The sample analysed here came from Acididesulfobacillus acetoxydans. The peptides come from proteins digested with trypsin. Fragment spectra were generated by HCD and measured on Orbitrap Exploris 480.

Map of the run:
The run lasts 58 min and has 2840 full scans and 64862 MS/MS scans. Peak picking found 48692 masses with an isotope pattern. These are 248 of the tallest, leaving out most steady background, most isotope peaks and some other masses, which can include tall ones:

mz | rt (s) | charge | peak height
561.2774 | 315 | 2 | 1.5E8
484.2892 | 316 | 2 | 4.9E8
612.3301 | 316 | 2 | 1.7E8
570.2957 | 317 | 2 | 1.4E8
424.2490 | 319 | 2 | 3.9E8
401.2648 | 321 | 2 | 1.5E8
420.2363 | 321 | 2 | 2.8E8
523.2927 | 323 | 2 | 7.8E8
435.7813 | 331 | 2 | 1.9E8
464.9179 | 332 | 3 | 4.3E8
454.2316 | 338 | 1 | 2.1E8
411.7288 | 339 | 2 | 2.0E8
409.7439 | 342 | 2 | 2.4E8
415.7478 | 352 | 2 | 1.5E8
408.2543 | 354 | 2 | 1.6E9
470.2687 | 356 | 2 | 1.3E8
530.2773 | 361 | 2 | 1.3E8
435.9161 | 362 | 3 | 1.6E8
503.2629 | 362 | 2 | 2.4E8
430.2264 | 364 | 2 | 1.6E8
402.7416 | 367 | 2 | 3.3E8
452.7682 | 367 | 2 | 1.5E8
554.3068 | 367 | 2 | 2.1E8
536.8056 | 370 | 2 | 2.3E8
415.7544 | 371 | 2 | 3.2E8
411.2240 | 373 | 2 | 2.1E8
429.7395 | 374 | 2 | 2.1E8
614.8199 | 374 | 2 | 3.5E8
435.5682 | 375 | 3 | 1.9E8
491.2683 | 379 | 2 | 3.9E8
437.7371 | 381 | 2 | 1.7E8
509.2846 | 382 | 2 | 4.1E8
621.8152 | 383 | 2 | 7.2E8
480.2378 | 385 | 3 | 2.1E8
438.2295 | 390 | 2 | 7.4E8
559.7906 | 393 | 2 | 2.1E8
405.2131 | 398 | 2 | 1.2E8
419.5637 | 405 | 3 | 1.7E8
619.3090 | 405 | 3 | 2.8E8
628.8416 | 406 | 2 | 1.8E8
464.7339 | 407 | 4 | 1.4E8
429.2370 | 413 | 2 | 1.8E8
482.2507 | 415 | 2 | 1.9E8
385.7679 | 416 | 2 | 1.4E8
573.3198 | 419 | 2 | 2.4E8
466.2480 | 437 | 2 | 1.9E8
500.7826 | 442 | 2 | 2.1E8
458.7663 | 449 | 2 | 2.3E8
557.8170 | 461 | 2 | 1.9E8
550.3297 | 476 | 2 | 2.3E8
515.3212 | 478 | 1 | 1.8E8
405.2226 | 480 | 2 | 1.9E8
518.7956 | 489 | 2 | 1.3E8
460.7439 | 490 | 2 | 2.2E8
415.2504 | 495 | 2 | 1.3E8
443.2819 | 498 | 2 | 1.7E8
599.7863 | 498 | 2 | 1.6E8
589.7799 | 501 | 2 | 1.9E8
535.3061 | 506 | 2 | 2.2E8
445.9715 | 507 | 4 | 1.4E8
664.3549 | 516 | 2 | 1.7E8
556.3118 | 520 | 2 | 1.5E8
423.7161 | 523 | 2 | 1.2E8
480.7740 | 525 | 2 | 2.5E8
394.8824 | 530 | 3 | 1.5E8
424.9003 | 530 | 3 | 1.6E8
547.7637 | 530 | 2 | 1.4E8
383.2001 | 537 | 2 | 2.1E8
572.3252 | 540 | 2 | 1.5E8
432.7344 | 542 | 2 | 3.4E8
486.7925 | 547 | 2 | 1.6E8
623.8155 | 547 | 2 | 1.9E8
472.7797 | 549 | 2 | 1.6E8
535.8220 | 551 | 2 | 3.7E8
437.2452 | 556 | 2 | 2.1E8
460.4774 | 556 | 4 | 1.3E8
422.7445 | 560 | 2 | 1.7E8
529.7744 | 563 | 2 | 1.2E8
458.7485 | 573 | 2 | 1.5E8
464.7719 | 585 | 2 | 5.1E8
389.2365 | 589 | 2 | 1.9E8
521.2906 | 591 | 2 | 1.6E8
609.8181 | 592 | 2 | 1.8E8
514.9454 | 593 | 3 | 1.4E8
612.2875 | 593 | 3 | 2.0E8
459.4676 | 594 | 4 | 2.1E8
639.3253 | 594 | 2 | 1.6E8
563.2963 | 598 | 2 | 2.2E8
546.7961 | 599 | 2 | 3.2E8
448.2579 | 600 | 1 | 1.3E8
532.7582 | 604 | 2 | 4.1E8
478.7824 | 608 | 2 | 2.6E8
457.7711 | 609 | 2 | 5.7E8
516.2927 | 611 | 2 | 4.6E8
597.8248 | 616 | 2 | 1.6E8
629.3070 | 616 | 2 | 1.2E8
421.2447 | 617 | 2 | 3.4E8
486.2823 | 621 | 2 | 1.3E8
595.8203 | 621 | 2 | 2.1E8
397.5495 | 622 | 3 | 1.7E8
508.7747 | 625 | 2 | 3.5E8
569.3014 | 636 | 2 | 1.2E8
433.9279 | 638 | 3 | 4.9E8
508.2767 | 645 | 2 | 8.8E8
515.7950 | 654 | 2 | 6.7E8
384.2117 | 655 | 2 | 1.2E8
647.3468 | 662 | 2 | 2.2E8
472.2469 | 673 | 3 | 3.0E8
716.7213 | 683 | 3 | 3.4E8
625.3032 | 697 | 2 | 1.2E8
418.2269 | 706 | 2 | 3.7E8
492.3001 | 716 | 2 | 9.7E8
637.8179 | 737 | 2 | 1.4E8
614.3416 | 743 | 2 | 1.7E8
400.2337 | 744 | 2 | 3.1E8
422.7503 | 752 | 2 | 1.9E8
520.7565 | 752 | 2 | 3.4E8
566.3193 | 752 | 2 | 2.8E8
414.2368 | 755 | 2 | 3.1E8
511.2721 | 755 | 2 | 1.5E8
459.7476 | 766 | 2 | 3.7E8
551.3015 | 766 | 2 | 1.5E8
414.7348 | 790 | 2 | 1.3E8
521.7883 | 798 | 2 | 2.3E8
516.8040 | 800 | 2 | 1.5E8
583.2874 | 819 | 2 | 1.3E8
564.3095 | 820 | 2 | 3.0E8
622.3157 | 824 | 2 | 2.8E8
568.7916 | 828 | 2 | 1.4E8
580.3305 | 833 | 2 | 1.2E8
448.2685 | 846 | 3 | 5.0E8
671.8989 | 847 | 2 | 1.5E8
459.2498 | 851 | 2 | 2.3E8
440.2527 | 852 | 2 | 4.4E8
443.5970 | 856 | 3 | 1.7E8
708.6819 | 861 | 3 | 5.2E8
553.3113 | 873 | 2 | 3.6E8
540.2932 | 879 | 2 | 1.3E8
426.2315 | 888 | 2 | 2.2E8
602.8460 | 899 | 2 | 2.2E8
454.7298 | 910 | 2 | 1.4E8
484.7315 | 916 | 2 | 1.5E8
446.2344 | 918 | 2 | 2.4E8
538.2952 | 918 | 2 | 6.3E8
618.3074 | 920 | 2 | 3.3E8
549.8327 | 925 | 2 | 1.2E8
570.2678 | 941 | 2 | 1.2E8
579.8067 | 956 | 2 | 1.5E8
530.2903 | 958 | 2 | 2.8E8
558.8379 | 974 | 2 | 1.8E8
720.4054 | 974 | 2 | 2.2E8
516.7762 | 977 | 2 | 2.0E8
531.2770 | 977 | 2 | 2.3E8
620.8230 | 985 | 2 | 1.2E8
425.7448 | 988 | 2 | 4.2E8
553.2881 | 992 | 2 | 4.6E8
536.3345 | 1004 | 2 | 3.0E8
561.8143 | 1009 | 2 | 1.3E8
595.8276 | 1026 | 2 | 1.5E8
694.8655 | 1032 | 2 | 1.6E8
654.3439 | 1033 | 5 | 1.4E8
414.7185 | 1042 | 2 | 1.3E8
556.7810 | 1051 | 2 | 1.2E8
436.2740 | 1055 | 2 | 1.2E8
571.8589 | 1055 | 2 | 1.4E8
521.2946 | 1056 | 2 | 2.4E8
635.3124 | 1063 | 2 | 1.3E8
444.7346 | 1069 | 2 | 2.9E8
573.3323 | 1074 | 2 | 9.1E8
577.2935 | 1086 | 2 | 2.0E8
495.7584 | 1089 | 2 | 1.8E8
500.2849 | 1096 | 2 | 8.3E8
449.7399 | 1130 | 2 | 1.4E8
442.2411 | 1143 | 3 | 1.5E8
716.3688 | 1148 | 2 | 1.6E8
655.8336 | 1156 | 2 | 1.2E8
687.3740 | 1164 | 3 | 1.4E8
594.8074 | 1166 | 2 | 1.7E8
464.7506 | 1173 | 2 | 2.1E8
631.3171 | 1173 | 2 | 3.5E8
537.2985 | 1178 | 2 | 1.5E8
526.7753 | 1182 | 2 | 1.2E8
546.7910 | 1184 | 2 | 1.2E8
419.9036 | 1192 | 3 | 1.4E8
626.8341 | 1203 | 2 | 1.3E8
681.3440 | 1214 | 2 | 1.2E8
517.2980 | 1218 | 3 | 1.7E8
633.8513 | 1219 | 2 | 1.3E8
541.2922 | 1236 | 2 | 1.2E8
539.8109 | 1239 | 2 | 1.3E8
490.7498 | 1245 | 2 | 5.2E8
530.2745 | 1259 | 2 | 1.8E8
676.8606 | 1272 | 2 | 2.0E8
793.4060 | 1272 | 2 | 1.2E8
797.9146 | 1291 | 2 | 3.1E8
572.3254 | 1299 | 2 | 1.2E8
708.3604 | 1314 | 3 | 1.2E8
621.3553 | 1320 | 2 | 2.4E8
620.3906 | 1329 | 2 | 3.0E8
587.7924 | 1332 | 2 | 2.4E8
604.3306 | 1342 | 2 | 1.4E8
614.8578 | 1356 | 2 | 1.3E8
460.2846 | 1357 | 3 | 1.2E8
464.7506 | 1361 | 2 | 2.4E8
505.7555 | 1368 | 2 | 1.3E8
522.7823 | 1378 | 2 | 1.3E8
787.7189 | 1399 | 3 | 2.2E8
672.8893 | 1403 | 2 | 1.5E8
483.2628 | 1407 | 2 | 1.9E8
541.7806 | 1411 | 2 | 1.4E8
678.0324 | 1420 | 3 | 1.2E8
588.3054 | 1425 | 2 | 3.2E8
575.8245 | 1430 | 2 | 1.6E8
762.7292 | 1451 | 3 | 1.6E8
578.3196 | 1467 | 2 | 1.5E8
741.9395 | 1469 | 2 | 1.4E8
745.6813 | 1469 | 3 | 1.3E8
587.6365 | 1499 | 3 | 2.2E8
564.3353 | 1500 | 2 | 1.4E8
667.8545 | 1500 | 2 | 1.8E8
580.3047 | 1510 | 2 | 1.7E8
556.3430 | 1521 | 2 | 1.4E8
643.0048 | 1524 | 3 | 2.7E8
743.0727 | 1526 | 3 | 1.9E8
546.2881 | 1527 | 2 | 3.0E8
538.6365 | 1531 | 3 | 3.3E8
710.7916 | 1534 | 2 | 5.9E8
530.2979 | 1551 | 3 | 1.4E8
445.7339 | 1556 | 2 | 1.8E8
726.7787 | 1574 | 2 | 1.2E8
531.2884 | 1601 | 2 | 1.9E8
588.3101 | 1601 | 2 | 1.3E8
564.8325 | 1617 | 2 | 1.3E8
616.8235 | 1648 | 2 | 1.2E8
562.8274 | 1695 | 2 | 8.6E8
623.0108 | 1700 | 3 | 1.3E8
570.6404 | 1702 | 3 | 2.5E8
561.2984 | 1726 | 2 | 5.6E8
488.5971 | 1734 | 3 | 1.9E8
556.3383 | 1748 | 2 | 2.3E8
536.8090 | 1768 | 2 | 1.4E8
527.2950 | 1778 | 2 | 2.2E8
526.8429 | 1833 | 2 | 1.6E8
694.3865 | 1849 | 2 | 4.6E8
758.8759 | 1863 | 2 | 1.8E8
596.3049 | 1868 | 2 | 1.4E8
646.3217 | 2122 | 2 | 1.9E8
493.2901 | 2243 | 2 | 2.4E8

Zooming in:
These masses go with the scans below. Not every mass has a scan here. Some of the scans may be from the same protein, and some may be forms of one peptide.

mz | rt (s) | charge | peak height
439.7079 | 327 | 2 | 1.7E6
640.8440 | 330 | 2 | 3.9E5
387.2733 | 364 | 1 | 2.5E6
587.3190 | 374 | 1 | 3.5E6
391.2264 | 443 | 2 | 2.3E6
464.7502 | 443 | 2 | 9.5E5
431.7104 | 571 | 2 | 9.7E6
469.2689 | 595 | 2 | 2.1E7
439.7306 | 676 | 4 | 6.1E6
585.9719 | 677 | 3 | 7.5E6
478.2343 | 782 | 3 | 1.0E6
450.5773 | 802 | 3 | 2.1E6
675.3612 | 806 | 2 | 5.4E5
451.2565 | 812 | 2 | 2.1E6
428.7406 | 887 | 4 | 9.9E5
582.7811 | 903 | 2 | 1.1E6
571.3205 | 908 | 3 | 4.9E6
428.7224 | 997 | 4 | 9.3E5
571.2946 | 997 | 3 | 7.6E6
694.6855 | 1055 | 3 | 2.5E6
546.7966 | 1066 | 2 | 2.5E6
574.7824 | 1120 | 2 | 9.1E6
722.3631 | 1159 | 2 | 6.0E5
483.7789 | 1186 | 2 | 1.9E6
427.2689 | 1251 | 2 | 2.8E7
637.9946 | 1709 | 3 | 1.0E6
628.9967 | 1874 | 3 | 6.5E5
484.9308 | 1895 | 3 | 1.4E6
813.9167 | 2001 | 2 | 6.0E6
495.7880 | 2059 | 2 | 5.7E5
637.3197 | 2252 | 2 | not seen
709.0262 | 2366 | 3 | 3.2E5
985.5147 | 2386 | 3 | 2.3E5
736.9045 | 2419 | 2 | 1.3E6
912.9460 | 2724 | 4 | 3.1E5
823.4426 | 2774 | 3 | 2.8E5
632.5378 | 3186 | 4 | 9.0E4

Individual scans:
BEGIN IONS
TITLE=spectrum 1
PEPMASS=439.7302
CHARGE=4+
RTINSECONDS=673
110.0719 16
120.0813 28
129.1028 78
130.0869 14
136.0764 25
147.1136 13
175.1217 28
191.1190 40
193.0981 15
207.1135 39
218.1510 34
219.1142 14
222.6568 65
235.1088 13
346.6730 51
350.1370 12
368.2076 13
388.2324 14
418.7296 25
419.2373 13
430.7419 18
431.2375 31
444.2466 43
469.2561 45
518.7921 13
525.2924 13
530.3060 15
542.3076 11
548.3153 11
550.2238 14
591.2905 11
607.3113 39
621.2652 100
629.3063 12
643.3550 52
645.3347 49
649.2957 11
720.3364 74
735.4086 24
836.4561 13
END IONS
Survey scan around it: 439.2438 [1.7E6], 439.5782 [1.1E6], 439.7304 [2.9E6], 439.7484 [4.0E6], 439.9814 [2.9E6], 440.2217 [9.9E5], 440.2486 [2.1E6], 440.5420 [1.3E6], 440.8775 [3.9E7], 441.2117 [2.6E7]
Candidate sequences:
1) AYRDDVVTTKYPEAK (99%)
Matched peaks:
| m/z | ion |
|---|---|
| 621.2652 | b5 |
| 129.1028 | y1-H2O |
| 720.3364 | b6 |
| 469.2561 | y8++ |
| 444.2466 | y4 |
| 207.1135 | a2 |
| 607.3113 | y5 |
| 218.1510 | y2 |
| 418.7296 | y7++ |
| 136.0764 | imm. Y |
| 735.4086 | y6 |
| 130.0869 | y1-NH3 |
| 518.7921 | y9++ |
| 836.4561 | y7 |
| 235.1088 | b2 |
| 147.1136 | y1 |
| 368.2076 | y6++ |
Probably mixed in: SFDVQGAR (2+), giving y1 175.1217, b3 350.1370, y4 431.2375, y5 530.3060, y6 645.3347

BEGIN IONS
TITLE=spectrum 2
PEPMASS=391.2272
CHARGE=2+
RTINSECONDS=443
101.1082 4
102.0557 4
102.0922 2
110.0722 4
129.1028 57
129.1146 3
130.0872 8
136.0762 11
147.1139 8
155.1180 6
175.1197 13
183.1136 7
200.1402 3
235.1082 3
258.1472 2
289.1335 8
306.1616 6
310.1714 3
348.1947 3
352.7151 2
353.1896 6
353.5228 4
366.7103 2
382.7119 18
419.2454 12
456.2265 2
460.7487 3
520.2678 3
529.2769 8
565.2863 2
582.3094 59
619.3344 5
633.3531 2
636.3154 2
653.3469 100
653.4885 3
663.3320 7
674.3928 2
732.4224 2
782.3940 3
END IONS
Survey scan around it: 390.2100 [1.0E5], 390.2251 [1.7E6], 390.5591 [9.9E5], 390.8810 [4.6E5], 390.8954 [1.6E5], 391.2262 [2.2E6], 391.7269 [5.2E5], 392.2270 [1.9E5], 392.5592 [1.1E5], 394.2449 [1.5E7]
Candidate sequences:
1) KAGGHRGV (50%)
Matched peaks:
| m/z | ion |
|---|---|
| 653.3469 | y7 |
| 582.3094 | y6 |
| 382.7119 | prec-NH3++ |
| 183.1136 | b2-NH3 |
| 110.0722 | imm. H |
| 101.1082 | a1 |
| 200.1402 | b2 |
| 129.1146 | imm. R |
| 636.3154 | y7-NH3 |
| 565.2863 | y6-NH3 |

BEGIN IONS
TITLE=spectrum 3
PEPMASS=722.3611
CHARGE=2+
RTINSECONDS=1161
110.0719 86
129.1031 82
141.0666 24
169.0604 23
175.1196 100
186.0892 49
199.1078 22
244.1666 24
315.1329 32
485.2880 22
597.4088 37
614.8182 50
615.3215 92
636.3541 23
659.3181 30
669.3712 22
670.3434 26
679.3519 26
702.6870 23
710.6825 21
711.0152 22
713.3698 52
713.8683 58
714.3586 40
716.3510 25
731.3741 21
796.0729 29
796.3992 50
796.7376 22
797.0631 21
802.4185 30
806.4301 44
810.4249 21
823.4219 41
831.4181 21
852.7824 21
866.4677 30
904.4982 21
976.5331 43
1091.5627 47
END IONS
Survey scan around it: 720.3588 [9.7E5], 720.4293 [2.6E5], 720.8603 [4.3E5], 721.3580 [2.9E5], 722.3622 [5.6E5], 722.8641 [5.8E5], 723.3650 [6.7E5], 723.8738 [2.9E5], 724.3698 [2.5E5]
Candidate sequences:
1) SQHDGIHTFFVR (99%)
Matched peaks:
| m/z | ion |
|---|---|
| 175.1196 | y1 |
| 110.0719 | imm. H |
| 614.8182 | y10++ |
| 1091.5627 | y9 |
| 806.4301 | y6 |
| 976.5331 | y8 |
| 669.3712 | y5 |

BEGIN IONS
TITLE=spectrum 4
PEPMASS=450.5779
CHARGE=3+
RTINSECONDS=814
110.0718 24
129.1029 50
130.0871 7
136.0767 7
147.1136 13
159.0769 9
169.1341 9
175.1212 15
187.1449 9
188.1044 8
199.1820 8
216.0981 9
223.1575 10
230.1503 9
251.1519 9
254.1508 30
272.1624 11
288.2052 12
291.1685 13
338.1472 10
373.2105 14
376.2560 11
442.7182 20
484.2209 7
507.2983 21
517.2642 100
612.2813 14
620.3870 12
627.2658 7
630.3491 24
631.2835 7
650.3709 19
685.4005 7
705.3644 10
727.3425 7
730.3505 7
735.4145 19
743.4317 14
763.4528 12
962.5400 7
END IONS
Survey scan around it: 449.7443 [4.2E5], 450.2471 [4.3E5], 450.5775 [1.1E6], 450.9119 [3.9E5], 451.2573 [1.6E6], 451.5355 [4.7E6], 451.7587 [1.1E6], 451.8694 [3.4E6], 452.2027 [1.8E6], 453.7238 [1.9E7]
Candidate sequences:
1) NTTANIDIMTKK (99%)
Matched peaks:
| m/z | ion |
|---|---|
| 129.1029 | y1-H2O |
| 254.1508 | y4++ |
| 507.2983 | y4 |
| 735.4145 | y6 |
| 147.1136 | y1 |
| 620.3870 | y5 |
| 376.2560 | y3 |
| 216.0981 | b2 |
| 188.1044 | a2 |
| 730.3505 | b7 |
| 130.0871 | y1-NH3 |
| 962.5400 | y8 |
| 484.2209 | b5-H2O |
Probably mixed in: ASLIPESGK (2+), giving b2 159.0769, b3 272.1624, y3 291.1685, y5 517.2642, y6 630.3491, y7 743.4317

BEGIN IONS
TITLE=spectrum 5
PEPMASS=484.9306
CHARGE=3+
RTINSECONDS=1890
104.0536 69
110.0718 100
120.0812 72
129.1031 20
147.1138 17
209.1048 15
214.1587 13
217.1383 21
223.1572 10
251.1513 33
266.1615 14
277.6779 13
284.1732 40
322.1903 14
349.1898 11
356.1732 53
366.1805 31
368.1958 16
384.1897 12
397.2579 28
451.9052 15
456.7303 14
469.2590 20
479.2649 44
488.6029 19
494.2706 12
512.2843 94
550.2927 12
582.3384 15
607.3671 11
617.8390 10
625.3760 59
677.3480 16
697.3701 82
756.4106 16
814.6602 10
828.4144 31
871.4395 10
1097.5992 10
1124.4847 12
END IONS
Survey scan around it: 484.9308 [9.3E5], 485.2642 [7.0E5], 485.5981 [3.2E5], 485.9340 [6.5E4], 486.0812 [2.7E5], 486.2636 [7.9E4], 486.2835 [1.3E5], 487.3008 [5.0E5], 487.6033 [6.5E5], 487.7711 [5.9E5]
Candidate sequences:
1) FAHLLDMLDLHK (99%)
Matched peaks:
| m/z | ion |
|---|---|
| 110.0718 | imm. H |
| 512.2843 | y4 |
| 697.3701 | b6 |
| 120.0812 | imm. F |
| 104.0536 | imm. M |
| 625.3760 | y5 |
| 356.1732 | b3 |
| 479.2649 | int. HLLD |
| 284.1732 | y2 |
| 251.1513 | int. HL |
| 366.1805 | int. DLH |
| 828.4144 | b7 |
| 397.2579 | y3 |
| 469.2590 | b4 |
| 129.1031 | y1-H2O |
| 147.1138 | y1 |
| 756.4106 | y6 |
| 582.3384 | b5 |
| 209.1048 | int. AH |
| 266.1615 | y2-H2O |
| 322.1903 | int. AHL |
| 494.2706 | y4-H2O |
| 349.1898 | b6++ |
| 871.4395 | y7 |
| 617.8390 | y10++ |
| 1097.5992 | y9 |
| 223.1572 | int. HL-CO |

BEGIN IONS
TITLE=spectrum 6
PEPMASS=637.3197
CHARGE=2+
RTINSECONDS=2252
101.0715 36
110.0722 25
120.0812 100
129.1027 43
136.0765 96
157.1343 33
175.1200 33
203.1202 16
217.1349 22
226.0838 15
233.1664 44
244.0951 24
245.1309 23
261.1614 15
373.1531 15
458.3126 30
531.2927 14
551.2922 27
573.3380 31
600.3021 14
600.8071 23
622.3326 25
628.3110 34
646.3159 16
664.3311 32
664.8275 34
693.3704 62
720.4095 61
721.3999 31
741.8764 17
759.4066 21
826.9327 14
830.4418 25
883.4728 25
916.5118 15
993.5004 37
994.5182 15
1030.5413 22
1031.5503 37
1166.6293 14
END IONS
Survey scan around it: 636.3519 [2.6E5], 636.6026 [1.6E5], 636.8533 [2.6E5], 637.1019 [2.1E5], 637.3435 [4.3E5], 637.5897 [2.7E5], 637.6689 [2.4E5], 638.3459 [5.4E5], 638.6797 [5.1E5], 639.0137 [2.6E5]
Candidate sequences:
1) QDFYFDLIGR (99%)
Matched peaks:
| m/z | ion |
|---|---|
| 120.0812 | imm. F |
| 136.0765 | imm. Y |
| 720.4095 | y6 |
| 101.0715 | a1 |
| 628.3110 | prec-H2O++ |
| 175.1200 | y1 |
| 573.3380 | y5 |
| 458.3126 | y4 |
| 883.4728 | y7 |
| 244.0951 | b2 |
| 1030.5413 | y8 |
| 226.0838 | b2-H2O |
| 373.1531 | b3-H2O |
Probably mixed in: HRTAFAGATTGQQLLYALDEQVR (4+), giving y4 531.2927, y5 646.3159, y6 759.4066, y7 830.4418, y8 993.5004

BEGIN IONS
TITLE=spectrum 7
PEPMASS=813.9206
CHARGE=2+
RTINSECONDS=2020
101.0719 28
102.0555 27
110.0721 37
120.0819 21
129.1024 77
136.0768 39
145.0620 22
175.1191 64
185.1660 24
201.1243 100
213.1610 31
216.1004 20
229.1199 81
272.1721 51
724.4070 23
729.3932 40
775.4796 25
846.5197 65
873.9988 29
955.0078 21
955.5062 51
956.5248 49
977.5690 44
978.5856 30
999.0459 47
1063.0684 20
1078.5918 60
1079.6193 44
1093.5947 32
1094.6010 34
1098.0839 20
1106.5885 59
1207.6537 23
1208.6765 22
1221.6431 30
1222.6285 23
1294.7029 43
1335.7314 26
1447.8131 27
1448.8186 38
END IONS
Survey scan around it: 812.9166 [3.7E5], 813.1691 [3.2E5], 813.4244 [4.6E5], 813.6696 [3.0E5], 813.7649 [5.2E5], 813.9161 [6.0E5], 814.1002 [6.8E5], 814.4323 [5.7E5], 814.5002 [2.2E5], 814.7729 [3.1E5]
Candidate sequences:
1) SGSTSETMAQFLIVR (99%)
Matched peaks:
| m/z | ion |
|---|---|
| 846.5197 | y7 |
| 175.1191 | y1 |
| 1078.5918 | y9 |
| 977.5690 | y8 |
| 1294.7029 | y11 |
| 101.0719 | imm. Q |
| 102.0555 | imm. E |
| 775.4796 | y6 |
| 1207.6537 | y10 |
| 145.0620 | b2 |
| 120.0819 | imm. F |

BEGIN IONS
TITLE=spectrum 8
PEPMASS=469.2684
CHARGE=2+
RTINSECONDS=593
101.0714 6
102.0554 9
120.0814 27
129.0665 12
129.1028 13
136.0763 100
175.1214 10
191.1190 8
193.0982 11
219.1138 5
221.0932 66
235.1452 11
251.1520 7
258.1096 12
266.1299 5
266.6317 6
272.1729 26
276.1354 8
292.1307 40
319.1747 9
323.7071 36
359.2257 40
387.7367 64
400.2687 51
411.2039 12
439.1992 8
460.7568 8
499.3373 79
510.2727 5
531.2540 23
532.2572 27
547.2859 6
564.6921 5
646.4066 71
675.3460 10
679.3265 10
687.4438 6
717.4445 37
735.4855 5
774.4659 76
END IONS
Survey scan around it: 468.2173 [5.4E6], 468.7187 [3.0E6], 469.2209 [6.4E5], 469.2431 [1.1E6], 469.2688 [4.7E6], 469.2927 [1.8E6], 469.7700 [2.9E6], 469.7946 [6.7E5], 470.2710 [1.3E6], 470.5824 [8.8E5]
Candidate sequences:
1) YGAFVKPR (99%)
Matched peaks:
| m/z | ion |
|---|---|
| 136.0763 | imm. Y |
| 499.3373 | y4 |
| 774.4659 | y7 |
| 646.4066 | y5 |
| 221.0932 | b2 |
| 387.7367 | y7++ |
| 400.2687 | y3 |
| 359.2257 | y6++ |
| 292.1307 | b3 |
| 717.4445 | y6 |
| 323.7071 | y5++ |
| 120.0814 | imm. F |
| 272.1729 | y2 |
| 411.2039 | a4 |
| 129.0665 | int. GA |
| 193.0982 | a2 |
| 175.1214 | y1 |
| 276.1354 | int. GAF |
| 191.1190 | int. AF-CO |
| 460.7568 | prec-NH3++ |
| 439.1992 | b4 |
| 101.0714 | int. GA-CO |
| 219.1138 | int. AF |

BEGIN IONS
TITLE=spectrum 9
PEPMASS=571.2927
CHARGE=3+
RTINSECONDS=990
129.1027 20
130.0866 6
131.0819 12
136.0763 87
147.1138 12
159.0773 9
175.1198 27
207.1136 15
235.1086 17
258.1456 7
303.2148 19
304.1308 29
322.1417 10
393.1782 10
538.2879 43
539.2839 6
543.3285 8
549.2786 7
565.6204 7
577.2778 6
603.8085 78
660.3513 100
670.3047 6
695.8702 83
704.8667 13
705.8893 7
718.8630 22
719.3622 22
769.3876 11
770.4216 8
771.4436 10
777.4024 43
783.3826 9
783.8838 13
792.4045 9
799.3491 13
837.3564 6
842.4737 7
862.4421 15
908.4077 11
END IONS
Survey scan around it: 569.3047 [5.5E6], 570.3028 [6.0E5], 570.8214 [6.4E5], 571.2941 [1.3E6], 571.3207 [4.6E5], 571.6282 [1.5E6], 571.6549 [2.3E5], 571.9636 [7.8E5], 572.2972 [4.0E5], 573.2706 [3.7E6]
Candidate sequences:
1) GTYALMGRPGFEEKR (99%)
Matched peaks:
| m/z | ion |
|---|---|
| 660.3513 | y11++ |
| 136.0763 | imm. Y |
| 695.8702 | y12++ |
| 603.8085 | y10++ |
| 777.4024 | y13++ |
| 538.2879 | y9++ |
| 304.1308 | b3-H2O |
| 175.1198 | y1 |
| 303.2148 | y2 |
| 235.1086 | int. YA |
| 862.4421 | y7 |
| 207.1136 | int. YA-CO |
| 131.0819 | a2 |
| 769.3876 | b14++ |
| 322.1417 | b3 |
| 393.1782 | b4 |
| 159.0773 | b2 |
| 258.1456 | int. EK |
| 565.6204 | prec-NH3+++ |

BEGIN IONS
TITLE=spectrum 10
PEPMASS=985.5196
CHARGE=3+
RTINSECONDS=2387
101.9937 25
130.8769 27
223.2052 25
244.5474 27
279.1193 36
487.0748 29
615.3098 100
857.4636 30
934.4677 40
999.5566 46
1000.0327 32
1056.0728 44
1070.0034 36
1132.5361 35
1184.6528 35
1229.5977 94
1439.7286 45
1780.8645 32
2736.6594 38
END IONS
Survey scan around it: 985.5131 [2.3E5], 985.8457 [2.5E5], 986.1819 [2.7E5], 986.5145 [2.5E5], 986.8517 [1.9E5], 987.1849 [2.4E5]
Candidate sequences:
1) MFTFVSVAHLGPEVPIPTDESLPESVR (60%)
Matched peaks:
| m/z | ion |
|---|---|
| 615.3098 | y11++ |
| 1229.5977 | y11 |
| 1439.7286 | y13 |
| 279.1193 | b2 |
| 1132.5361 | y10 |

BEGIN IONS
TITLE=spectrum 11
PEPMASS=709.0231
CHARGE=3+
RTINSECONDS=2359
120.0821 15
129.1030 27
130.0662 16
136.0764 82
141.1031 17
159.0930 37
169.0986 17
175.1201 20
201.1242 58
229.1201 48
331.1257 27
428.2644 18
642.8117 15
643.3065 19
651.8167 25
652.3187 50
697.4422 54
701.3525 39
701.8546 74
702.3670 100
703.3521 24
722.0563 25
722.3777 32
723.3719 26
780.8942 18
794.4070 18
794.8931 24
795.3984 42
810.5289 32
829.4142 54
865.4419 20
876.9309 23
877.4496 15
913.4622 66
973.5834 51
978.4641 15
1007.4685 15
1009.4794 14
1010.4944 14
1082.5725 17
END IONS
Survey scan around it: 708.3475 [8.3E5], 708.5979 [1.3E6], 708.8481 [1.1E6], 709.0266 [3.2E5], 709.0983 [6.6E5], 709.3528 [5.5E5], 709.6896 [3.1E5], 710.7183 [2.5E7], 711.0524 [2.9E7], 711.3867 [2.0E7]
Candidate sequences:
1) DLAPAPDTWLVAWGDADRR (90%)
Matched peaks:
| m/z | ion |
|---|---|
| 913.4622 | y16++ |
| 201.1242 | a2 |
| 829.4142 | y14++ |
| 229.1201 | b2 |
| 159.0930 | imm. W |
| 723.3719 | y12++ |
| 703.3521 | prec-NH3+++ |
| 175.1201 | y1 |
| 780.8942 | y13++ |
Probably mixed in: TGGDIYIGIVGPVR (2+), giving b4 331.1257, y4 428.2644, y7 697.4422, y8 810.5289

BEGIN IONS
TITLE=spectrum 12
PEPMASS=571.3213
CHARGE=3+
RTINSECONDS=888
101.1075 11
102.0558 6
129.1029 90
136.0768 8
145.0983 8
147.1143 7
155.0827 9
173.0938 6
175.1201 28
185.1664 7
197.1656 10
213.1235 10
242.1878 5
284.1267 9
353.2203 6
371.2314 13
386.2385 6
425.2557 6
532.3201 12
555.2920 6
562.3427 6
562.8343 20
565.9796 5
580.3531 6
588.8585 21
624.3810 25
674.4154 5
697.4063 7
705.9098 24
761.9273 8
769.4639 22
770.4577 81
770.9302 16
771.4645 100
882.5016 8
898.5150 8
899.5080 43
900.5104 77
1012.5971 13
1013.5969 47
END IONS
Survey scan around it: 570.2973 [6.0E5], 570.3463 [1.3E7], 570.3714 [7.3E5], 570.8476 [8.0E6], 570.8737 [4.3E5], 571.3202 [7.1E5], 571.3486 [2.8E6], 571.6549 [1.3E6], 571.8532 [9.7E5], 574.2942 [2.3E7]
Candidate sequences:
1) ATEYALTLAGRPHRR (99%)
Matched peaks:
| m/z | ion |
|---|---|
| 175.1201 | y1 |
| 624.3810 | y11++ |
| 705.9098 | y12++ |
| 588.8585 | y10++ |
| 532.3201 | y9++ |
| 155.0827 | b2-H2O |
| 284.1267 | b3-H2O |
| 761.9273 | y13-NH3++ |
| 145.0983 | a2 |
| 136.0768 | imm. Y |
| 697.4063 | y12-NH3++ |
| 173.0938 | b2 |
| 102.0558 | imm. E |
| 425.2557 | y7++ |
| 580.3531 | y10-NH3++ |

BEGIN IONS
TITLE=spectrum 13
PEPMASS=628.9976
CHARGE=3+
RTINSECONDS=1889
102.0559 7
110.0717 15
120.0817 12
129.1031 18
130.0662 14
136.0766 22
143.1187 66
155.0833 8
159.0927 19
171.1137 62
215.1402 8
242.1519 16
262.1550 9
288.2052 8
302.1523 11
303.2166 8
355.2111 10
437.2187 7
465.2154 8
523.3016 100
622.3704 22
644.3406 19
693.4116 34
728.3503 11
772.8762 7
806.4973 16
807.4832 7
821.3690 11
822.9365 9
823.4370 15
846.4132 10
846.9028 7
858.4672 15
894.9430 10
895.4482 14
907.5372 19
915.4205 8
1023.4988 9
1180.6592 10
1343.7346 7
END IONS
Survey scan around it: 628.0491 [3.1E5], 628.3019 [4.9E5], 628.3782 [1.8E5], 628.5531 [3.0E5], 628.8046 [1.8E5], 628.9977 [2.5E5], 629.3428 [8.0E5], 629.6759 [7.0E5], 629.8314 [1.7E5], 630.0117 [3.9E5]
Candidate sequences:
1) RDPMDLWLTIPEDKR (90%)
Matched peaks:
| m/z | ion |
|---|---|
| 159.0927 | imm. W |
| 644.3406 | y5 |
| 858.4672 | y7 |
| 728.3503 | b6 |
| 303.2166 | y2 |
| 102.0559 | imm. E |
Probably mixed in: AVAPGFYSWTLAVPAHAK (3+), giving b2 171.1137, b3 242.1519, y3 355.2111, y5 523.3016, y6 622.3704, y9 907.5372

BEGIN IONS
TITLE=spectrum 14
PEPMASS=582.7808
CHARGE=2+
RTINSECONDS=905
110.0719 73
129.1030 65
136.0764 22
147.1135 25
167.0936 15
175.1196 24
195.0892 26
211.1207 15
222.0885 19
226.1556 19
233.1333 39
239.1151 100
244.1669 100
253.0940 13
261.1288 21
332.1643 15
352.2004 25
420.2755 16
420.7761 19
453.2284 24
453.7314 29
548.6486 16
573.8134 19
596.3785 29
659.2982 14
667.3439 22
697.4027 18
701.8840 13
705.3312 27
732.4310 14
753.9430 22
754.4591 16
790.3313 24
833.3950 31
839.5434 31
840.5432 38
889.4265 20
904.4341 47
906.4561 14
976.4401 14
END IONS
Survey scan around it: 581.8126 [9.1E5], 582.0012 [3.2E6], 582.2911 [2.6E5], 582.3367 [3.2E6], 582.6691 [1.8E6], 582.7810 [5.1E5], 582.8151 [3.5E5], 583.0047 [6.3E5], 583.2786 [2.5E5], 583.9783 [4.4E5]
Candidate sequences:
1) M(+15.99)LAQGWSAER (90%)
Matched peaks:
| m/z | ion |
|---|---|
| 904.4341 | y8 |
| 233.1333 | a2 |
| 833.3950 | y7 |
| 705.3312 | y6 |
| 175.1196 | y1 |
| 261.1288 | b2 |
| 332.1643 | b3 |

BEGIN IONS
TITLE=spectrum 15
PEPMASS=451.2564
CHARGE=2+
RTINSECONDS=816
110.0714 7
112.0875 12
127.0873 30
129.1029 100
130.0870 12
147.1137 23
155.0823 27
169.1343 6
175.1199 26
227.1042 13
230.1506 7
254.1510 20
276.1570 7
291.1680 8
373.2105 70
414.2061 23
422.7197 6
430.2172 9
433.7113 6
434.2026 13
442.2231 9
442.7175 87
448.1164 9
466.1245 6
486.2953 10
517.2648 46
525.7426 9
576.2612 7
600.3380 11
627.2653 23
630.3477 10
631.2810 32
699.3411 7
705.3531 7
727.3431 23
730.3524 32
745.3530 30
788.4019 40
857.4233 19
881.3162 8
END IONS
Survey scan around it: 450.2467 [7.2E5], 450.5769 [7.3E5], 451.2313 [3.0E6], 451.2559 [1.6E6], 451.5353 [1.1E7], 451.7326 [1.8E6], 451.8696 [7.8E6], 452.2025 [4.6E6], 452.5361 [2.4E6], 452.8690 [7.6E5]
Candidate sequences:
1) ASLIPESGK (90%)
Matched peaks:
| m/z | ion |
|---|---|
| 129.1029 | y1-H2O |
| 517.2648 | y5 |
| 147.1137 | y1 |
| 254.1510 | b3-H2O |
| 130.0870 | y1-NH3 |
| 630.3477 | y6 |
| 291.1680 | y3 |

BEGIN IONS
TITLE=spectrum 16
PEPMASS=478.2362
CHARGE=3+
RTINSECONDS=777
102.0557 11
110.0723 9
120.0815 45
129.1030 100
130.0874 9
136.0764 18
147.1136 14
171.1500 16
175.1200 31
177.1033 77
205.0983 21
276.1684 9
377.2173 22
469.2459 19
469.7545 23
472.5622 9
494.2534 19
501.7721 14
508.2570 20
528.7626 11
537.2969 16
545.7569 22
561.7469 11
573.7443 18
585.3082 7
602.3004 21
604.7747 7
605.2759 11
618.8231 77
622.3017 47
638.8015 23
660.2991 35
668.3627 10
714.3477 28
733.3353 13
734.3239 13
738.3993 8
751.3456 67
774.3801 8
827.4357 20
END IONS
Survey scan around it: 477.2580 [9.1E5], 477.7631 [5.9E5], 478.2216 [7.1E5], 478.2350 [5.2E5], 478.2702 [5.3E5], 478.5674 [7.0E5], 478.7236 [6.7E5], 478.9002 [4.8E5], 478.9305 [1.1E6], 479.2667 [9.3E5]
Candidate sequences: unknown

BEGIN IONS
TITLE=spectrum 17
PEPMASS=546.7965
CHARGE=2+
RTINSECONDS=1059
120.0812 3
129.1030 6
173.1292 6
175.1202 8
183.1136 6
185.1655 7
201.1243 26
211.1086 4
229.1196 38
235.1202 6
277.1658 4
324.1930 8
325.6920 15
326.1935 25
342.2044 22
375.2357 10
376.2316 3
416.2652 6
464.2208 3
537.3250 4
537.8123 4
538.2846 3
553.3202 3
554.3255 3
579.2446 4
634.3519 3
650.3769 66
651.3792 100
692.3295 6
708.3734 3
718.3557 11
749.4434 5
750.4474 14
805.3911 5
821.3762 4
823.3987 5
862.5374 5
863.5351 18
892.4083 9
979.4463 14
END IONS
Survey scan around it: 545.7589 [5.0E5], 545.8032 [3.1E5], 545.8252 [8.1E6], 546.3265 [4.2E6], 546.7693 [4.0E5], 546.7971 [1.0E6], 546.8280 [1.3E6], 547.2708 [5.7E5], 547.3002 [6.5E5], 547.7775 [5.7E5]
Candidate sequences:
1) IRDFADSLR (90%)
Matched peaks:
| m/z | ion |
|---|---|
| 718.3557 | b6 |
| 375.2357 | y3 |
| 175.1202 | y1 |
| 823.3987 | y7 |
| 805.3911 | b7 |
| 538.2846 | prec-NH3++ |
| 708.3734 | y6 |
| 120.0812 | imm. F |
Probably mixed in: ISAELDMEGK (2+), giving b2 201.1243, y4 464.2208, y5 579.2446, y6 692.3295, y7 821.3762, y8 892.4083, y9 979.4463

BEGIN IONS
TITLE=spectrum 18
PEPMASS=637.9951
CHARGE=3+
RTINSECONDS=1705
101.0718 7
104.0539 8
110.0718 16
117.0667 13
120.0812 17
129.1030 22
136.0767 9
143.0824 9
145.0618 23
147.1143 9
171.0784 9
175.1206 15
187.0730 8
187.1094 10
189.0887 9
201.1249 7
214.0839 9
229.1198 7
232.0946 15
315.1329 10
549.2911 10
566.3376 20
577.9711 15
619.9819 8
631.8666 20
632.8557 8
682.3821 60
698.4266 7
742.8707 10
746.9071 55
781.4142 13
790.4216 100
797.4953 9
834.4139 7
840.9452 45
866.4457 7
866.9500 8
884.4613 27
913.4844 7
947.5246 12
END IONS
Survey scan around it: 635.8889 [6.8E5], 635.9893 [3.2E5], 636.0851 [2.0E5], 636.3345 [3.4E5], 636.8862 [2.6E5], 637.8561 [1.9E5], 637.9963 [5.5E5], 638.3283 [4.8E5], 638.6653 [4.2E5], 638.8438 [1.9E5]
Candidate sequences:
1) SGSTSETMAQFLIVRER (99%)
Matched peaks:
| m/z | ion |
|---|---|
| 790.4216 | y13++ |
| 682.3821 | y11++ |
| 746.9071 | y12++ |
| 840.9452 | y14++ |
| 884.4613 | y15++ |
| 145.0618 | b2 |
| 566.3376 | y9++ |
| 631.8666 | y10++ |
| 120.0812 | imm. F |
| 232.0946 | b3 |
| 175.1206 | y1 |
| 117.0667 | a2 |
| 781.4142 | y13-H2O++ |
| 315.1329 | b4-H2O |
| 214.0839 | b3-H2O |
| 189.0887 | int. ST |
| 171.0784 | int. ST-H2O |
| 104.0539 | imm. M |
| 101.0718 | imm. Q |

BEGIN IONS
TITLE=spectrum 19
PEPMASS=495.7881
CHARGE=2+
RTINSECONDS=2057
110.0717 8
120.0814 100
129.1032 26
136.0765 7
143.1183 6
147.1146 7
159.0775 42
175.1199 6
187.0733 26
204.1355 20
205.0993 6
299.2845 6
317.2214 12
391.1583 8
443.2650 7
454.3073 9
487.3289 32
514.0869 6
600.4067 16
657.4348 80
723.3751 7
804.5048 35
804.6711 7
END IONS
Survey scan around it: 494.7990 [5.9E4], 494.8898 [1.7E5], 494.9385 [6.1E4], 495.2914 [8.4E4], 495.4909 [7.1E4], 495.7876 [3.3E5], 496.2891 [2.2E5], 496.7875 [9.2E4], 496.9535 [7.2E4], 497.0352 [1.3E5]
Candidate sequences:
1) DAFGLGLLGK (99%)
Matched peaks:
| m/z | ion |
|---|---|
| 120.0814 | imm. F |
| 657.4348 | y7 |
| 159.0775 | a2 |
| 804.5048 | y8 |
| 487.3289 | y5 |
| 187.0733 | b2 |
| 129.1032 | y1-H2O |
| 204.1355 | y2 |
| 600.4067 | y6 |
| 317.2214 | y3 |
| 147.1146 | y1 |
| 205.0993 | int. FG |

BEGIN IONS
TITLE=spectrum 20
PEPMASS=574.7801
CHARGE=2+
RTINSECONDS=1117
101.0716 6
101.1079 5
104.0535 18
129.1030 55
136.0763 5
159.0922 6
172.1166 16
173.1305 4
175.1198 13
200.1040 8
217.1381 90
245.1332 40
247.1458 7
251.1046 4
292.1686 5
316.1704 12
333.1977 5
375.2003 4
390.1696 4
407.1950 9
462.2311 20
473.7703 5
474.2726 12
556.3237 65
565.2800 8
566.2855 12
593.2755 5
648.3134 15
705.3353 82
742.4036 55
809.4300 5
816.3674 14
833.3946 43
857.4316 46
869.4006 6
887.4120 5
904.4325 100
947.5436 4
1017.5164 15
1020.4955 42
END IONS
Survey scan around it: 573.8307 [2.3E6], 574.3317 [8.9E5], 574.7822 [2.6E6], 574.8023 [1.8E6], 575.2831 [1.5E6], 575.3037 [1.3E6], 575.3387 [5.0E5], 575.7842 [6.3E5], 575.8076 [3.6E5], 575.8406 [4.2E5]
Relative to scan 14, this peptide measures about 16.00 Da lighter. Shared peaks include that scan's y1, y6, y7 and y8. Moved by the same mass: scan 14's b2 to 245.1332, b3 to 316.1704.
Candidate sequences:
1) MLAQGWSAER (99%)
Matched peaks:
| m/z | ion |
|---|---|
| 904.4325 | y8 |
| 217.1381 | a2 |
| 705.3353 | y6 |
| 833.3946 | y7 |
| 245.1332 | b2 |
| 462.2311 | y4 |
| 104.0535 | imm. M |
| 648.3134 | y5 |
| 1017.5164 | y9 |
| 816.3674 | y7-NH3 |
| 175.1198 | y1 |
| 316.1704 | b3 |
| 200.1040 | int. AQ |
| 159.0922 | imm. W |
| 101.0716 | imm. Q |
| 887.4120 | y8-NH3 |
| 375.2003 | y3 |
Probably mixed in: KYDWPGNIR (2+), giving b2 292.1686, b3 407.1950, y5 556.3237, b4 593.2755, y6 742.4036, y7 857.4316, y8 1020.4955

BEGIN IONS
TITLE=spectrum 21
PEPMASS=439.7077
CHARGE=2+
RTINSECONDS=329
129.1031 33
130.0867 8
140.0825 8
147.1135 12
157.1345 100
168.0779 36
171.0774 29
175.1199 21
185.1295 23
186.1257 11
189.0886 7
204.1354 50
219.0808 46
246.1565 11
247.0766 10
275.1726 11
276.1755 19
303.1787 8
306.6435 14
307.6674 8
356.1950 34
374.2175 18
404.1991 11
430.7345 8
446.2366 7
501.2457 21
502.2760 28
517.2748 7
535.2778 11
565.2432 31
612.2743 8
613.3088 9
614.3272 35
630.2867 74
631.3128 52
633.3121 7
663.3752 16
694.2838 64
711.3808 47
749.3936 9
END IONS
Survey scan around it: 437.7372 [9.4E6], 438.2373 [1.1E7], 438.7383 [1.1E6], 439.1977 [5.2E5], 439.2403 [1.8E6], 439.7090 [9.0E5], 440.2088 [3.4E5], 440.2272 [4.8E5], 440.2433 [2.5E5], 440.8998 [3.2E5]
Candidate sequences:
1) AIEGM(+15.99)GER (90%)
Matched peaks:
| m/z | ion |
|---|---|
| 157.1345 | a2 |
| 630.2867 | y6-CH4SO |
| 694.2838 | y6 |
| 565.2432 | y5 |
| 185.1295 | b2 |
| 175.1199 | y1 |

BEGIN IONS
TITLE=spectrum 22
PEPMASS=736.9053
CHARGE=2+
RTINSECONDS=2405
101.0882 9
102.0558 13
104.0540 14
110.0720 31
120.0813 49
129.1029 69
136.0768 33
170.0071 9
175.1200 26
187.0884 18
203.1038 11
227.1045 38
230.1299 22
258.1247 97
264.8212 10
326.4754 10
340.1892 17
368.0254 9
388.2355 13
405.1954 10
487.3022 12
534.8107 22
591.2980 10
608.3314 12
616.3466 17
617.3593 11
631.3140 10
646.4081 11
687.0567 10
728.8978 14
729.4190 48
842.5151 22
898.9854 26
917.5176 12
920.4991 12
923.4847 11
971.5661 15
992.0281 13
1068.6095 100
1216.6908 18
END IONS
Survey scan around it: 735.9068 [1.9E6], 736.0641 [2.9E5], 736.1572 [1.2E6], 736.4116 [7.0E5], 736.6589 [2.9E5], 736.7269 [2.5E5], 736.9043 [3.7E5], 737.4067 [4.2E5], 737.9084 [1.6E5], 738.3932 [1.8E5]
Candidate sequences:
1) AWFPEIIEVGGVR (99%)
Matched peaks:
| m/z | ion |
|---|---|
| 1068.6095 | y10 |
| 258.1247 | b2 |
| 120.0813 | imm. F |
| 227.1045 | int. PE |
| 175.1200 | y1 |
| 230.1299 | a2 |
| 842.5151 | y8 |
| 534.8107 | y10++ |
| 616.3466 | y6 |
| 340.1892 | int. PEI |
| 971.5661 | y9 |
| 102.0558 | imm. E |
| 388.2355 | y4 |
| 487.3022 | y5 |
| 405.1954 | b3 |

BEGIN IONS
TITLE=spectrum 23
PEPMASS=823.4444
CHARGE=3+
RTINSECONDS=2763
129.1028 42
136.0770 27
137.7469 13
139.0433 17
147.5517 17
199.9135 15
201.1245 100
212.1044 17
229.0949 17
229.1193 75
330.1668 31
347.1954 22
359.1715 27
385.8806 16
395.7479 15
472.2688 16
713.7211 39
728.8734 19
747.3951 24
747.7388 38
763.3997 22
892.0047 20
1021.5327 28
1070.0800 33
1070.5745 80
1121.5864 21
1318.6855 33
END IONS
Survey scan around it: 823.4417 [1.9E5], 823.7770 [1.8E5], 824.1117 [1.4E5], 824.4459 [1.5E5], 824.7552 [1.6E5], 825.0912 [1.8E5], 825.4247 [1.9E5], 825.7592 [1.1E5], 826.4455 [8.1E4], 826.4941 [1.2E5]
Candidate sequences:
1) DITPNFLVIHAQDQLMTALAEK (90%)
Matched peaks:
| m/z | ion |
|---|---|
| 201.1245 | a2 |
| 1070.5745 | y19++ isotope |
| 229.1193 | b2 |
| 129.1028 | y1-H2O |
| 713.7211 | y19+++ |
| 1318.6855 | y12 |
| 1070.0800 | y19++ |
| 330.1668 | b3 |
| 1021.5327 | y18++ |
| 359.1715 | int. PNF |
| 747.3951 | y20+++ |
| 763.3997 | y7 |
| 347.1954 | y3 |
| 212.1044 | int. PN |

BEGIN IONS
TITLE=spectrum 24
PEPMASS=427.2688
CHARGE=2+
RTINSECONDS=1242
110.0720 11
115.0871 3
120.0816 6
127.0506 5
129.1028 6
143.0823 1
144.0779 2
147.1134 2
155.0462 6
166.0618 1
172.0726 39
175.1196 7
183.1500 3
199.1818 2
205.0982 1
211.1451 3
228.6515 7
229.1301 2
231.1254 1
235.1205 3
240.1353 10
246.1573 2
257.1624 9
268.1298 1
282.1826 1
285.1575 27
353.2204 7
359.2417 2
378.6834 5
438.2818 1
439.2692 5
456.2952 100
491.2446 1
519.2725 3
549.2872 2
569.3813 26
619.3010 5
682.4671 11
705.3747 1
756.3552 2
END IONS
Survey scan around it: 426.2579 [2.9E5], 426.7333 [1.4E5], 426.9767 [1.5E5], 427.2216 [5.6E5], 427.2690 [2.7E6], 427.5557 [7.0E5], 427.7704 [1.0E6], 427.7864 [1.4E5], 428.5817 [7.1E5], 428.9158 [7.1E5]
Candidate sequences:
1) GNLLPIAR (99%)
Matched peaks:
| m/z | ion |
|---|---|
| 456.2952 | y4 |
| 172.0726 | b2 |
| 285.1575 | b3 |
| 569.3813 | y5 |
| 682.4671 | y6 |
| 257.1624 | a3 |
| 228.6515 | y4++ |
| 175.1196 | y1 |
| 155.0462 | b2-NH3 |
| 439.2692 | y4-NH3 |
| 211.1451 | int. LP |
| 183.1500 | int. LP-CO |
| 229.1301 | y2-NH3 |
| 359.2417 | y3 |
| 144.0779 | a2 |
| 246.1573 | y2 |
| 438.2818 | y4-H2O |
| 268.1298 | b3-NH3 |
| 282.1826 | int. PIA |

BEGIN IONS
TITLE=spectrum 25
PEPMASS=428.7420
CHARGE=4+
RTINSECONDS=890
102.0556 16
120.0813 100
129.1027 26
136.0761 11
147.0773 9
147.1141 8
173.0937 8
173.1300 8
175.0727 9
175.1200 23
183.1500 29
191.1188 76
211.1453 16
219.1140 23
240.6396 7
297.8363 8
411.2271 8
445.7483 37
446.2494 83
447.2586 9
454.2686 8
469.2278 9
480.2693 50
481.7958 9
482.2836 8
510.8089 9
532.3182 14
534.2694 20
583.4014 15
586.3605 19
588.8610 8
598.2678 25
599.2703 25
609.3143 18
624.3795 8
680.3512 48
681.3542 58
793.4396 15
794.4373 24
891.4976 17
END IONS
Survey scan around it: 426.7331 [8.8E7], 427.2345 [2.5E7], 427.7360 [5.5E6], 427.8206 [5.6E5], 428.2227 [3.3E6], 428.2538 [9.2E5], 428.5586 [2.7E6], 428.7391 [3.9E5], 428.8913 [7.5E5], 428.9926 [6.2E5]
The same neutral mass as scan 12, in a different charge state and at about the same time. Recurring here: that scan's b2, y1, y9++, y10++ and y11++.
Candidate sequences:
1) ATEYALTLAGRPHRR (90%)
Matched peaks:
| m/z | ion |
|---|---|
| 175.1200 | y1 |
| 102.0556 | imm. E |
| 532.3182 | y9++ |
| 136.0761 | imm. Y |
| 481.7958 | y8++ |
| 588.8610 | y10++ |
| 624.3795 | y11++ |
| 173.0937 | b2 |
Probably mixed in: AFSSPLAEPHAR (3+), giving b2 219.1140, y4 480.2693, y5 609.3143, y6 680.3512, y7 793.4396

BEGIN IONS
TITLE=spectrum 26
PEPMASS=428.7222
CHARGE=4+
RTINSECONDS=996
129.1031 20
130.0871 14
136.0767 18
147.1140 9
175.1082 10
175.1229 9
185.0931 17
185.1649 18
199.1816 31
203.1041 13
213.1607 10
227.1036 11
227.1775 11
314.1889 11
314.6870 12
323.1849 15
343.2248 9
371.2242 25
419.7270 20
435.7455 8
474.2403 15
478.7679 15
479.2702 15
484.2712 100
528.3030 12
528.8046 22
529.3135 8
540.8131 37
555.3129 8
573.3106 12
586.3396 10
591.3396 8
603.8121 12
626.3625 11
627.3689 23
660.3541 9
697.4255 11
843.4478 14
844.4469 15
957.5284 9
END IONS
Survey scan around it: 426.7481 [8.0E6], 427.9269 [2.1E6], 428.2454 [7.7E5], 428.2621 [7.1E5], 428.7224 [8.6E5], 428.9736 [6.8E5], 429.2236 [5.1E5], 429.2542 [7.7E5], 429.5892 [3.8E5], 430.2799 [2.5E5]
Candidate sequences:
1) GTYALMGRPGFEEKR (60%)
Matched peaks:
| m/z | ion |
|---|---|
| 136.0767 | imm. Y |
| 474.2403 | b9++ |
| 844.4469 | y7-H2O |
| 603.8121 | y10++ |
| 660.3541 | y11++ |

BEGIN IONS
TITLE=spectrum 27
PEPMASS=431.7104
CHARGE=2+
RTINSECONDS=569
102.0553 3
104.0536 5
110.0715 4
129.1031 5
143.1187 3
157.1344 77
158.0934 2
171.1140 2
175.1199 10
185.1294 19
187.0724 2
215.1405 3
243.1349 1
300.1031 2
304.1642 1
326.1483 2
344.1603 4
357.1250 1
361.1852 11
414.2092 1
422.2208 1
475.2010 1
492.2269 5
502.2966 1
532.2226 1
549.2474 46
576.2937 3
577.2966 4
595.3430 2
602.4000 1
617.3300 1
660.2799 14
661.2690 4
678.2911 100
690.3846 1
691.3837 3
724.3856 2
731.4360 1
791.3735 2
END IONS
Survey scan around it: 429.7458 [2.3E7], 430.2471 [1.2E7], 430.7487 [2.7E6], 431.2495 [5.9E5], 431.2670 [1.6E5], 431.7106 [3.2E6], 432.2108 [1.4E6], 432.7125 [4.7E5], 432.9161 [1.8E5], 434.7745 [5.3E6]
Against scan 21, the neutral mass is about 15.99 Da lighter. Shared peaks include scan 21's b2 and y1. Moved by the same mass: that scan's y5 to 549.2474, y6 to 678.2911.
Candidate sequences:
1) AIEGMGER (99%)
Matched peaks:
| m/z | ion |
|---|---|
| 678.2911 | y6 |
| 157.1344 | a2 |
| 549.2474 | y5 |
| 185.1294 | b2 |
| 660.2799 | y6-H2O |
| 361.1852 | y3 |
| 175.1199 | y1 |
| 492.2269 | y4 |
| 104.0536 | imm. M |
| 661.2690 | y6-NH3 |
| 344.1603 | y3-NH3 |
| 102.0553 | imm. E |
| 215.1405 | int. IE-CO |
| 158.0934 | y1-NH3 |
| 187.0724 | int. EG |
| 791.3735 | y7 |
| 532.2226 | y5-NH3 |
| 304.1642 | y2 |
| 243.1349 | int. IE |
| 475.2010 | y4-NH3 |

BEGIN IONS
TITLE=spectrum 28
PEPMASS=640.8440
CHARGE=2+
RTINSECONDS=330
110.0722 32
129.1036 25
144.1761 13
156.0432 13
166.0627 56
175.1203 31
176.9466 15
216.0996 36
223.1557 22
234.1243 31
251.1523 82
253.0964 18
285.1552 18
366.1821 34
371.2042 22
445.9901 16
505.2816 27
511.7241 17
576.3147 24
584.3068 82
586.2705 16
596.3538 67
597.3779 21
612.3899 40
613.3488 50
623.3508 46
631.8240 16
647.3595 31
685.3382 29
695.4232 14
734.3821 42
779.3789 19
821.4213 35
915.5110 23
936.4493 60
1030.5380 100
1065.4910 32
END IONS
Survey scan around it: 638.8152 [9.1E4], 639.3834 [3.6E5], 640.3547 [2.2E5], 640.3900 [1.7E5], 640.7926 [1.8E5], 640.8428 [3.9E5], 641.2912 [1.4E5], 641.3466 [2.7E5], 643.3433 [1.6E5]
Candidate sequences:
1) IHDGYVPKHSK (99%)
Matched peaks:
| m/z | ion |
|---|---|
| 1030.5380 | y9 |
| 584.3068 | y10++ |
| 251.1523 | b2 |
| 596.3538 | y5 |
| 366.1821 | b3 |
| 110.0722 | imm. H |
| 685.3382 | b6 |
| 129.1036 | y1-H2O |
| 915.5110 | y8 |
| 223.1557 | a2 |
| 371.2042 | y3 |
| 253.0964 | int. HD |
| 586.2705 | b5 |
| 695.4232 | y6 |
Probably mixed in: TNEDSSAAATASR (2+), giving y1 175.1203, b2 216.0996, y6 576.3147, y8 734.3821, y9 821.4213, y10 936.4493, y11 1065.4910

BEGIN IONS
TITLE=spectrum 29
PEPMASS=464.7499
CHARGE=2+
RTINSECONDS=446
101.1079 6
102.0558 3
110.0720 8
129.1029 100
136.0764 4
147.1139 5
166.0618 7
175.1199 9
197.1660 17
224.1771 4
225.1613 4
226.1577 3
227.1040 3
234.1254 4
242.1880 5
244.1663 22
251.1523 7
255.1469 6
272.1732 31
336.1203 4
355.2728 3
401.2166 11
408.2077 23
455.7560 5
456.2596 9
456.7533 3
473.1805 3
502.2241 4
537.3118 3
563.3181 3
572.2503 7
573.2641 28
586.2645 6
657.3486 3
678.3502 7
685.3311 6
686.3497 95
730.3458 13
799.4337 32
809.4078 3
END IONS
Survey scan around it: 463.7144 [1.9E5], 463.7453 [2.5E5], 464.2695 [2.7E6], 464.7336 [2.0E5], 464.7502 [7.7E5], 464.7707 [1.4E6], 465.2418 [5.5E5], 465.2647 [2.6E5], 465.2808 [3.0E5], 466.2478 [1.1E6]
Relative to scan 28, the neutral mass is about 352.19 Da lighter. Recurring here: that scan's b2, b5 and b6. Shifted by that mass, divided by the ion's charge: scan 28's y5 to 244.1663 (y2 here), y8 to 563.3181 (y5 here), y9 to 678.3502 (y6 here), y10++ to 408.2077 (y7++ here).
Candidate sequences:
1) IHDGYVPK (99%)
Matched peaks:
| m/z | ion |
|---|---|
| 129.1029 | y1-H2O |
| 408.2077 | y7++ |
| 244.1663 | y2 |
| 110.0720 | imm. H |
| 251.1523 | b2 |
| 678.3502 | y6 |
| 101.1079 | imm. K |
| 586.2645 | b5 |
| 685.3311 | b6 |
| 147.1139 | y1 |
| 136.0764 | imm. Y |
| 226.1577 | y2-H2O |
| 563.3181 | y5 |
Probably mixed in: KILGDEPR (2+), giving y1 175.1199, b2 242.1880, y2 272.1732, b3 355.2728, y3 401.2166, y5 573.2641, y6 686.3497, y7 799.4337

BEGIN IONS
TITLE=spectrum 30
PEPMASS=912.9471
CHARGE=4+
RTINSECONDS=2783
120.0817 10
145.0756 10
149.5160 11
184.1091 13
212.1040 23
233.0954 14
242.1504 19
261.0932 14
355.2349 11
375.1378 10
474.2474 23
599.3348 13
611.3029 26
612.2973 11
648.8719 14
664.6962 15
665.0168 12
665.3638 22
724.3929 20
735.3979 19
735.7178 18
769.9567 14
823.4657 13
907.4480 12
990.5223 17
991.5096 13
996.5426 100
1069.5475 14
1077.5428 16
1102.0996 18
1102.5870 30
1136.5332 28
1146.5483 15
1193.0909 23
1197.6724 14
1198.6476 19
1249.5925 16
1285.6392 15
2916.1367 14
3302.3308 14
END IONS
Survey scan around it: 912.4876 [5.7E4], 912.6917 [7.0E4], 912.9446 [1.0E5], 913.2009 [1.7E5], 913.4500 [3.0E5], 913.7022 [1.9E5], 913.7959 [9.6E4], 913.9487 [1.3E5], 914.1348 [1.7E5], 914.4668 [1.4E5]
Candidate sequences:
1) MENANEKNTNGENPNPDLEQIVFNLVLHGGNAR (90%)
Matched peaks:
| m/z | ion |
|---|---|
| 996.5426 | y18++ |
| 611.3029 | y6 |
| 212.1040 | int. NP |
| 474.2474 | y5 |
| 724.3929 | y7 |
| 242.1504 | int. QI |
| 1102.0996 | y20++ |
| 664.6962 | y18+++ |
| 1197.6724 | y11 |
| 648.8719 | y12++ |
| 261.0932 | b2 |
| 233.0954 | a2 |
| 599.3348 | y11++ |
| 184.1091 | int. NP-CO |
| 823.4657 | y8 |
| 375.1378 | b3 |
| 120.0817 | imm. F |

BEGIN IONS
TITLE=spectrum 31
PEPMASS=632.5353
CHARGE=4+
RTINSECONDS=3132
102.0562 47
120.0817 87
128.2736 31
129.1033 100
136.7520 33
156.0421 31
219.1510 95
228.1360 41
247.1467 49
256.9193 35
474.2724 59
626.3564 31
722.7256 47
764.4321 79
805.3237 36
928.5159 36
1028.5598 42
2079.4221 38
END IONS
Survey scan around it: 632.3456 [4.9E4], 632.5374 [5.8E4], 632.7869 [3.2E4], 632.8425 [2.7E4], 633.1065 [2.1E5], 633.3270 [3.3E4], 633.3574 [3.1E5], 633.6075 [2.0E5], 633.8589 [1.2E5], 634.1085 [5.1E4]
Candidate sequences: not identified

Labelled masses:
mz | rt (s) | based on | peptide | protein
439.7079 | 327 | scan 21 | AIEGM(+15.99)GER | pgi
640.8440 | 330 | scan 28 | IHDGYVPKHSK | 3-methyl-2-oxobutanoate hydroxymethyltransferase (A0A8S0W6R3)
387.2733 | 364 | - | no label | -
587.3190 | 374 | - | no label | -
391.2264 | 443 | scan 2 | KAGGHRGV (uncertain) | Exonuclease (A0A8S0W895), if the peptide is right
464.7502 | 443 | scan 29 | IHDGYVPK | 3-methyl-2-oxobutanoate hydroxymethyltransferase (A0A8S0W6R3)
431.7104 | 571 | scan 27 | AIEGMGER | pgi
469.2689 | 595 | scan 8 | YGAFVKPR | Exonuclease (A0A8S0W895)
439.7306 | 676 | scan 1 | AYRDDVVTTKYPEAK | 3-methyl-2-oxobutanoate hydroxymethyltransferase (A0A8S0W6R3)
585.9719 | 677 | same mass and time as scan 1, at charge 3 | AYRDDVVTTKYPEAK | 3-methyl-2-oxobutanoate hydroxymethyltransferase (A0A8S0W6R3)
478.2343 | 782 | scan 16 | no label | -
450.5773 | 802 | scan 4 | NTTANIDIMTKK | Conserved protein (A0A8S0WYY6)
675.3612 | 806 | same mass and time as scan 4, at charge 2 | NTTANIDIMTKK | Conserved protein (A0A8S0WYY6)
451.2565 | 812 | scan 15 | ASLIPESGK | Exonuclease (A0A8S0W895)
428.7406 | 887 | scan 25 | ATEYALTLAGRPHRR | pgi
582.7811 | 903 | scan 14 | M(+15.99)LAQGWSAER | Exonuclease (A0A8S0W895)
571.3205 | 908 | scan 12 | ATEYALTLAGRPHRR | pgi
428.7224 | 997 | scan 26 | GTYALMGRPGFEEKR (uncertain) | pgi, if the peptide is right
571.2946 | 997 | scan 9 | GTYALMGRPGFEEKR | pgi
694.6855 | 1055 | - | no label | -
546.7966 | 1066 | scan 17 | IRDFADSLR | pgi
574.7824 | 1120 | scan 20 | MLAQGWSAER | Exonuclease (A0A8S0W895)
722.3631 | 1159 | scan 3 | SQHDGIHTFFVR | Conserved protein (A0A8S0WYY6)
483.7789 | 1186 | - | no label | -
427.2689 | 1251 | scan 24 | GNLLPIAR | pgi
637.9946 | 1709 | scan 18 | SGSTSETMAQFLIVRER | pgi
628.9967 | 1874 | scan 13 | RDPMDLWLTIPEDKR | Plasmid pRiA4b ORF-3 protein (A0A8S0VY48)
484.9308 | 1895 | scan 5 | FAHLLDMLDLHK | pgi
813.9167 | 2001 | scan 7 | SGSTSETMAQFLIVR | pgi
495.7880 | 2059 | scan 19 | DAFGLGLLGK | Plasmid pRiA4b ORF-3 protein (A0A8S0VY48)
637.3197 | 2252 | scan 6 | QDFYFDLIGR | Conserved protein (A0A8S0WYY6)
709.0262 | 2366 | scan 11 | DLAPAPDTWLVAWGDADRR | Exonuclease (A0A8S0W895)
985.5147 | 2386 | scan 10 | MFTFVSVAHLGPEVPIPTDESLPESVR (uncertain) | pgi, if the peptide is right
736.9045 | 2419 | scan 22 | AWFPEIIEVGGVR | Exonuclease (A0A8S0W895)
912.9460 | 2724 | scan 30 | MENANEKNTNGENPNPDLEQIVFNLVLHGGNAR | PTS system, Lactose/Cellobiose specific IIA subunit (A0A8S0Y4J5)
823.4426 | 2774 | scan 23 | DITPNFLVIHAQDQLMTALAEK | PTS system, Lactose/Cellobiose specific IIA subunit (A0A8S0Y4J5)
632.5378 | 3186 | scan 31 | no label | -

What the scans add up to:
- Scans 1, 28 and 29: 3 peptides of 3-methyl-2-oxobutanoate hydroxymethyltransferase (DEACI_0739, A0A8S0W6R3). These scans cover residues 228-238 and 253-267 of its 285 residues.
- Scans 3, 4 and 6: 3 peptides of Conserved protein (DEACI_2399, A0A8S0WYY6). These scans cover residues 36-47, 108-119 and 226-235 of its 306 residues.
- Scans 5, 7, 9, 12, 17, 18, 21, 24, 25 and 27: 8 peptides of Glucose-6-phosphate isomerase (pgi, A0A8S0XBH7). These scans cover residues 69-77, 131-142, 151-167, 189-196, 382-396, 441-455 and 457-464 of its 468 residues. Scans 10 and 26 may belong here too.
- Scans 8, 11, 14, 15, 20 and 22: 5 peptides of Exonuclease (DEACI_1594, A0A8S0W895). These scans cover residues 16-28, 40-47, 82-100 and 171-189 of its 198 residues. Scan 2 may belong here too.
- Scans 13 and 19: 2 peptides of Plasmid pRiA4b ORF-3 protein (DEACI_1711, A0A8S0VY48). These scans cover residues 288-302 and 328-337 of its 351 residues.
- Scans 23 and 30: 2 peptides of PTS system, Lactose/Cellobiose specific IIA subunit (DEACI_3466, A0A8S0Y4J5). These scans cover residues 1-33 and 80-101 of its 122 residues.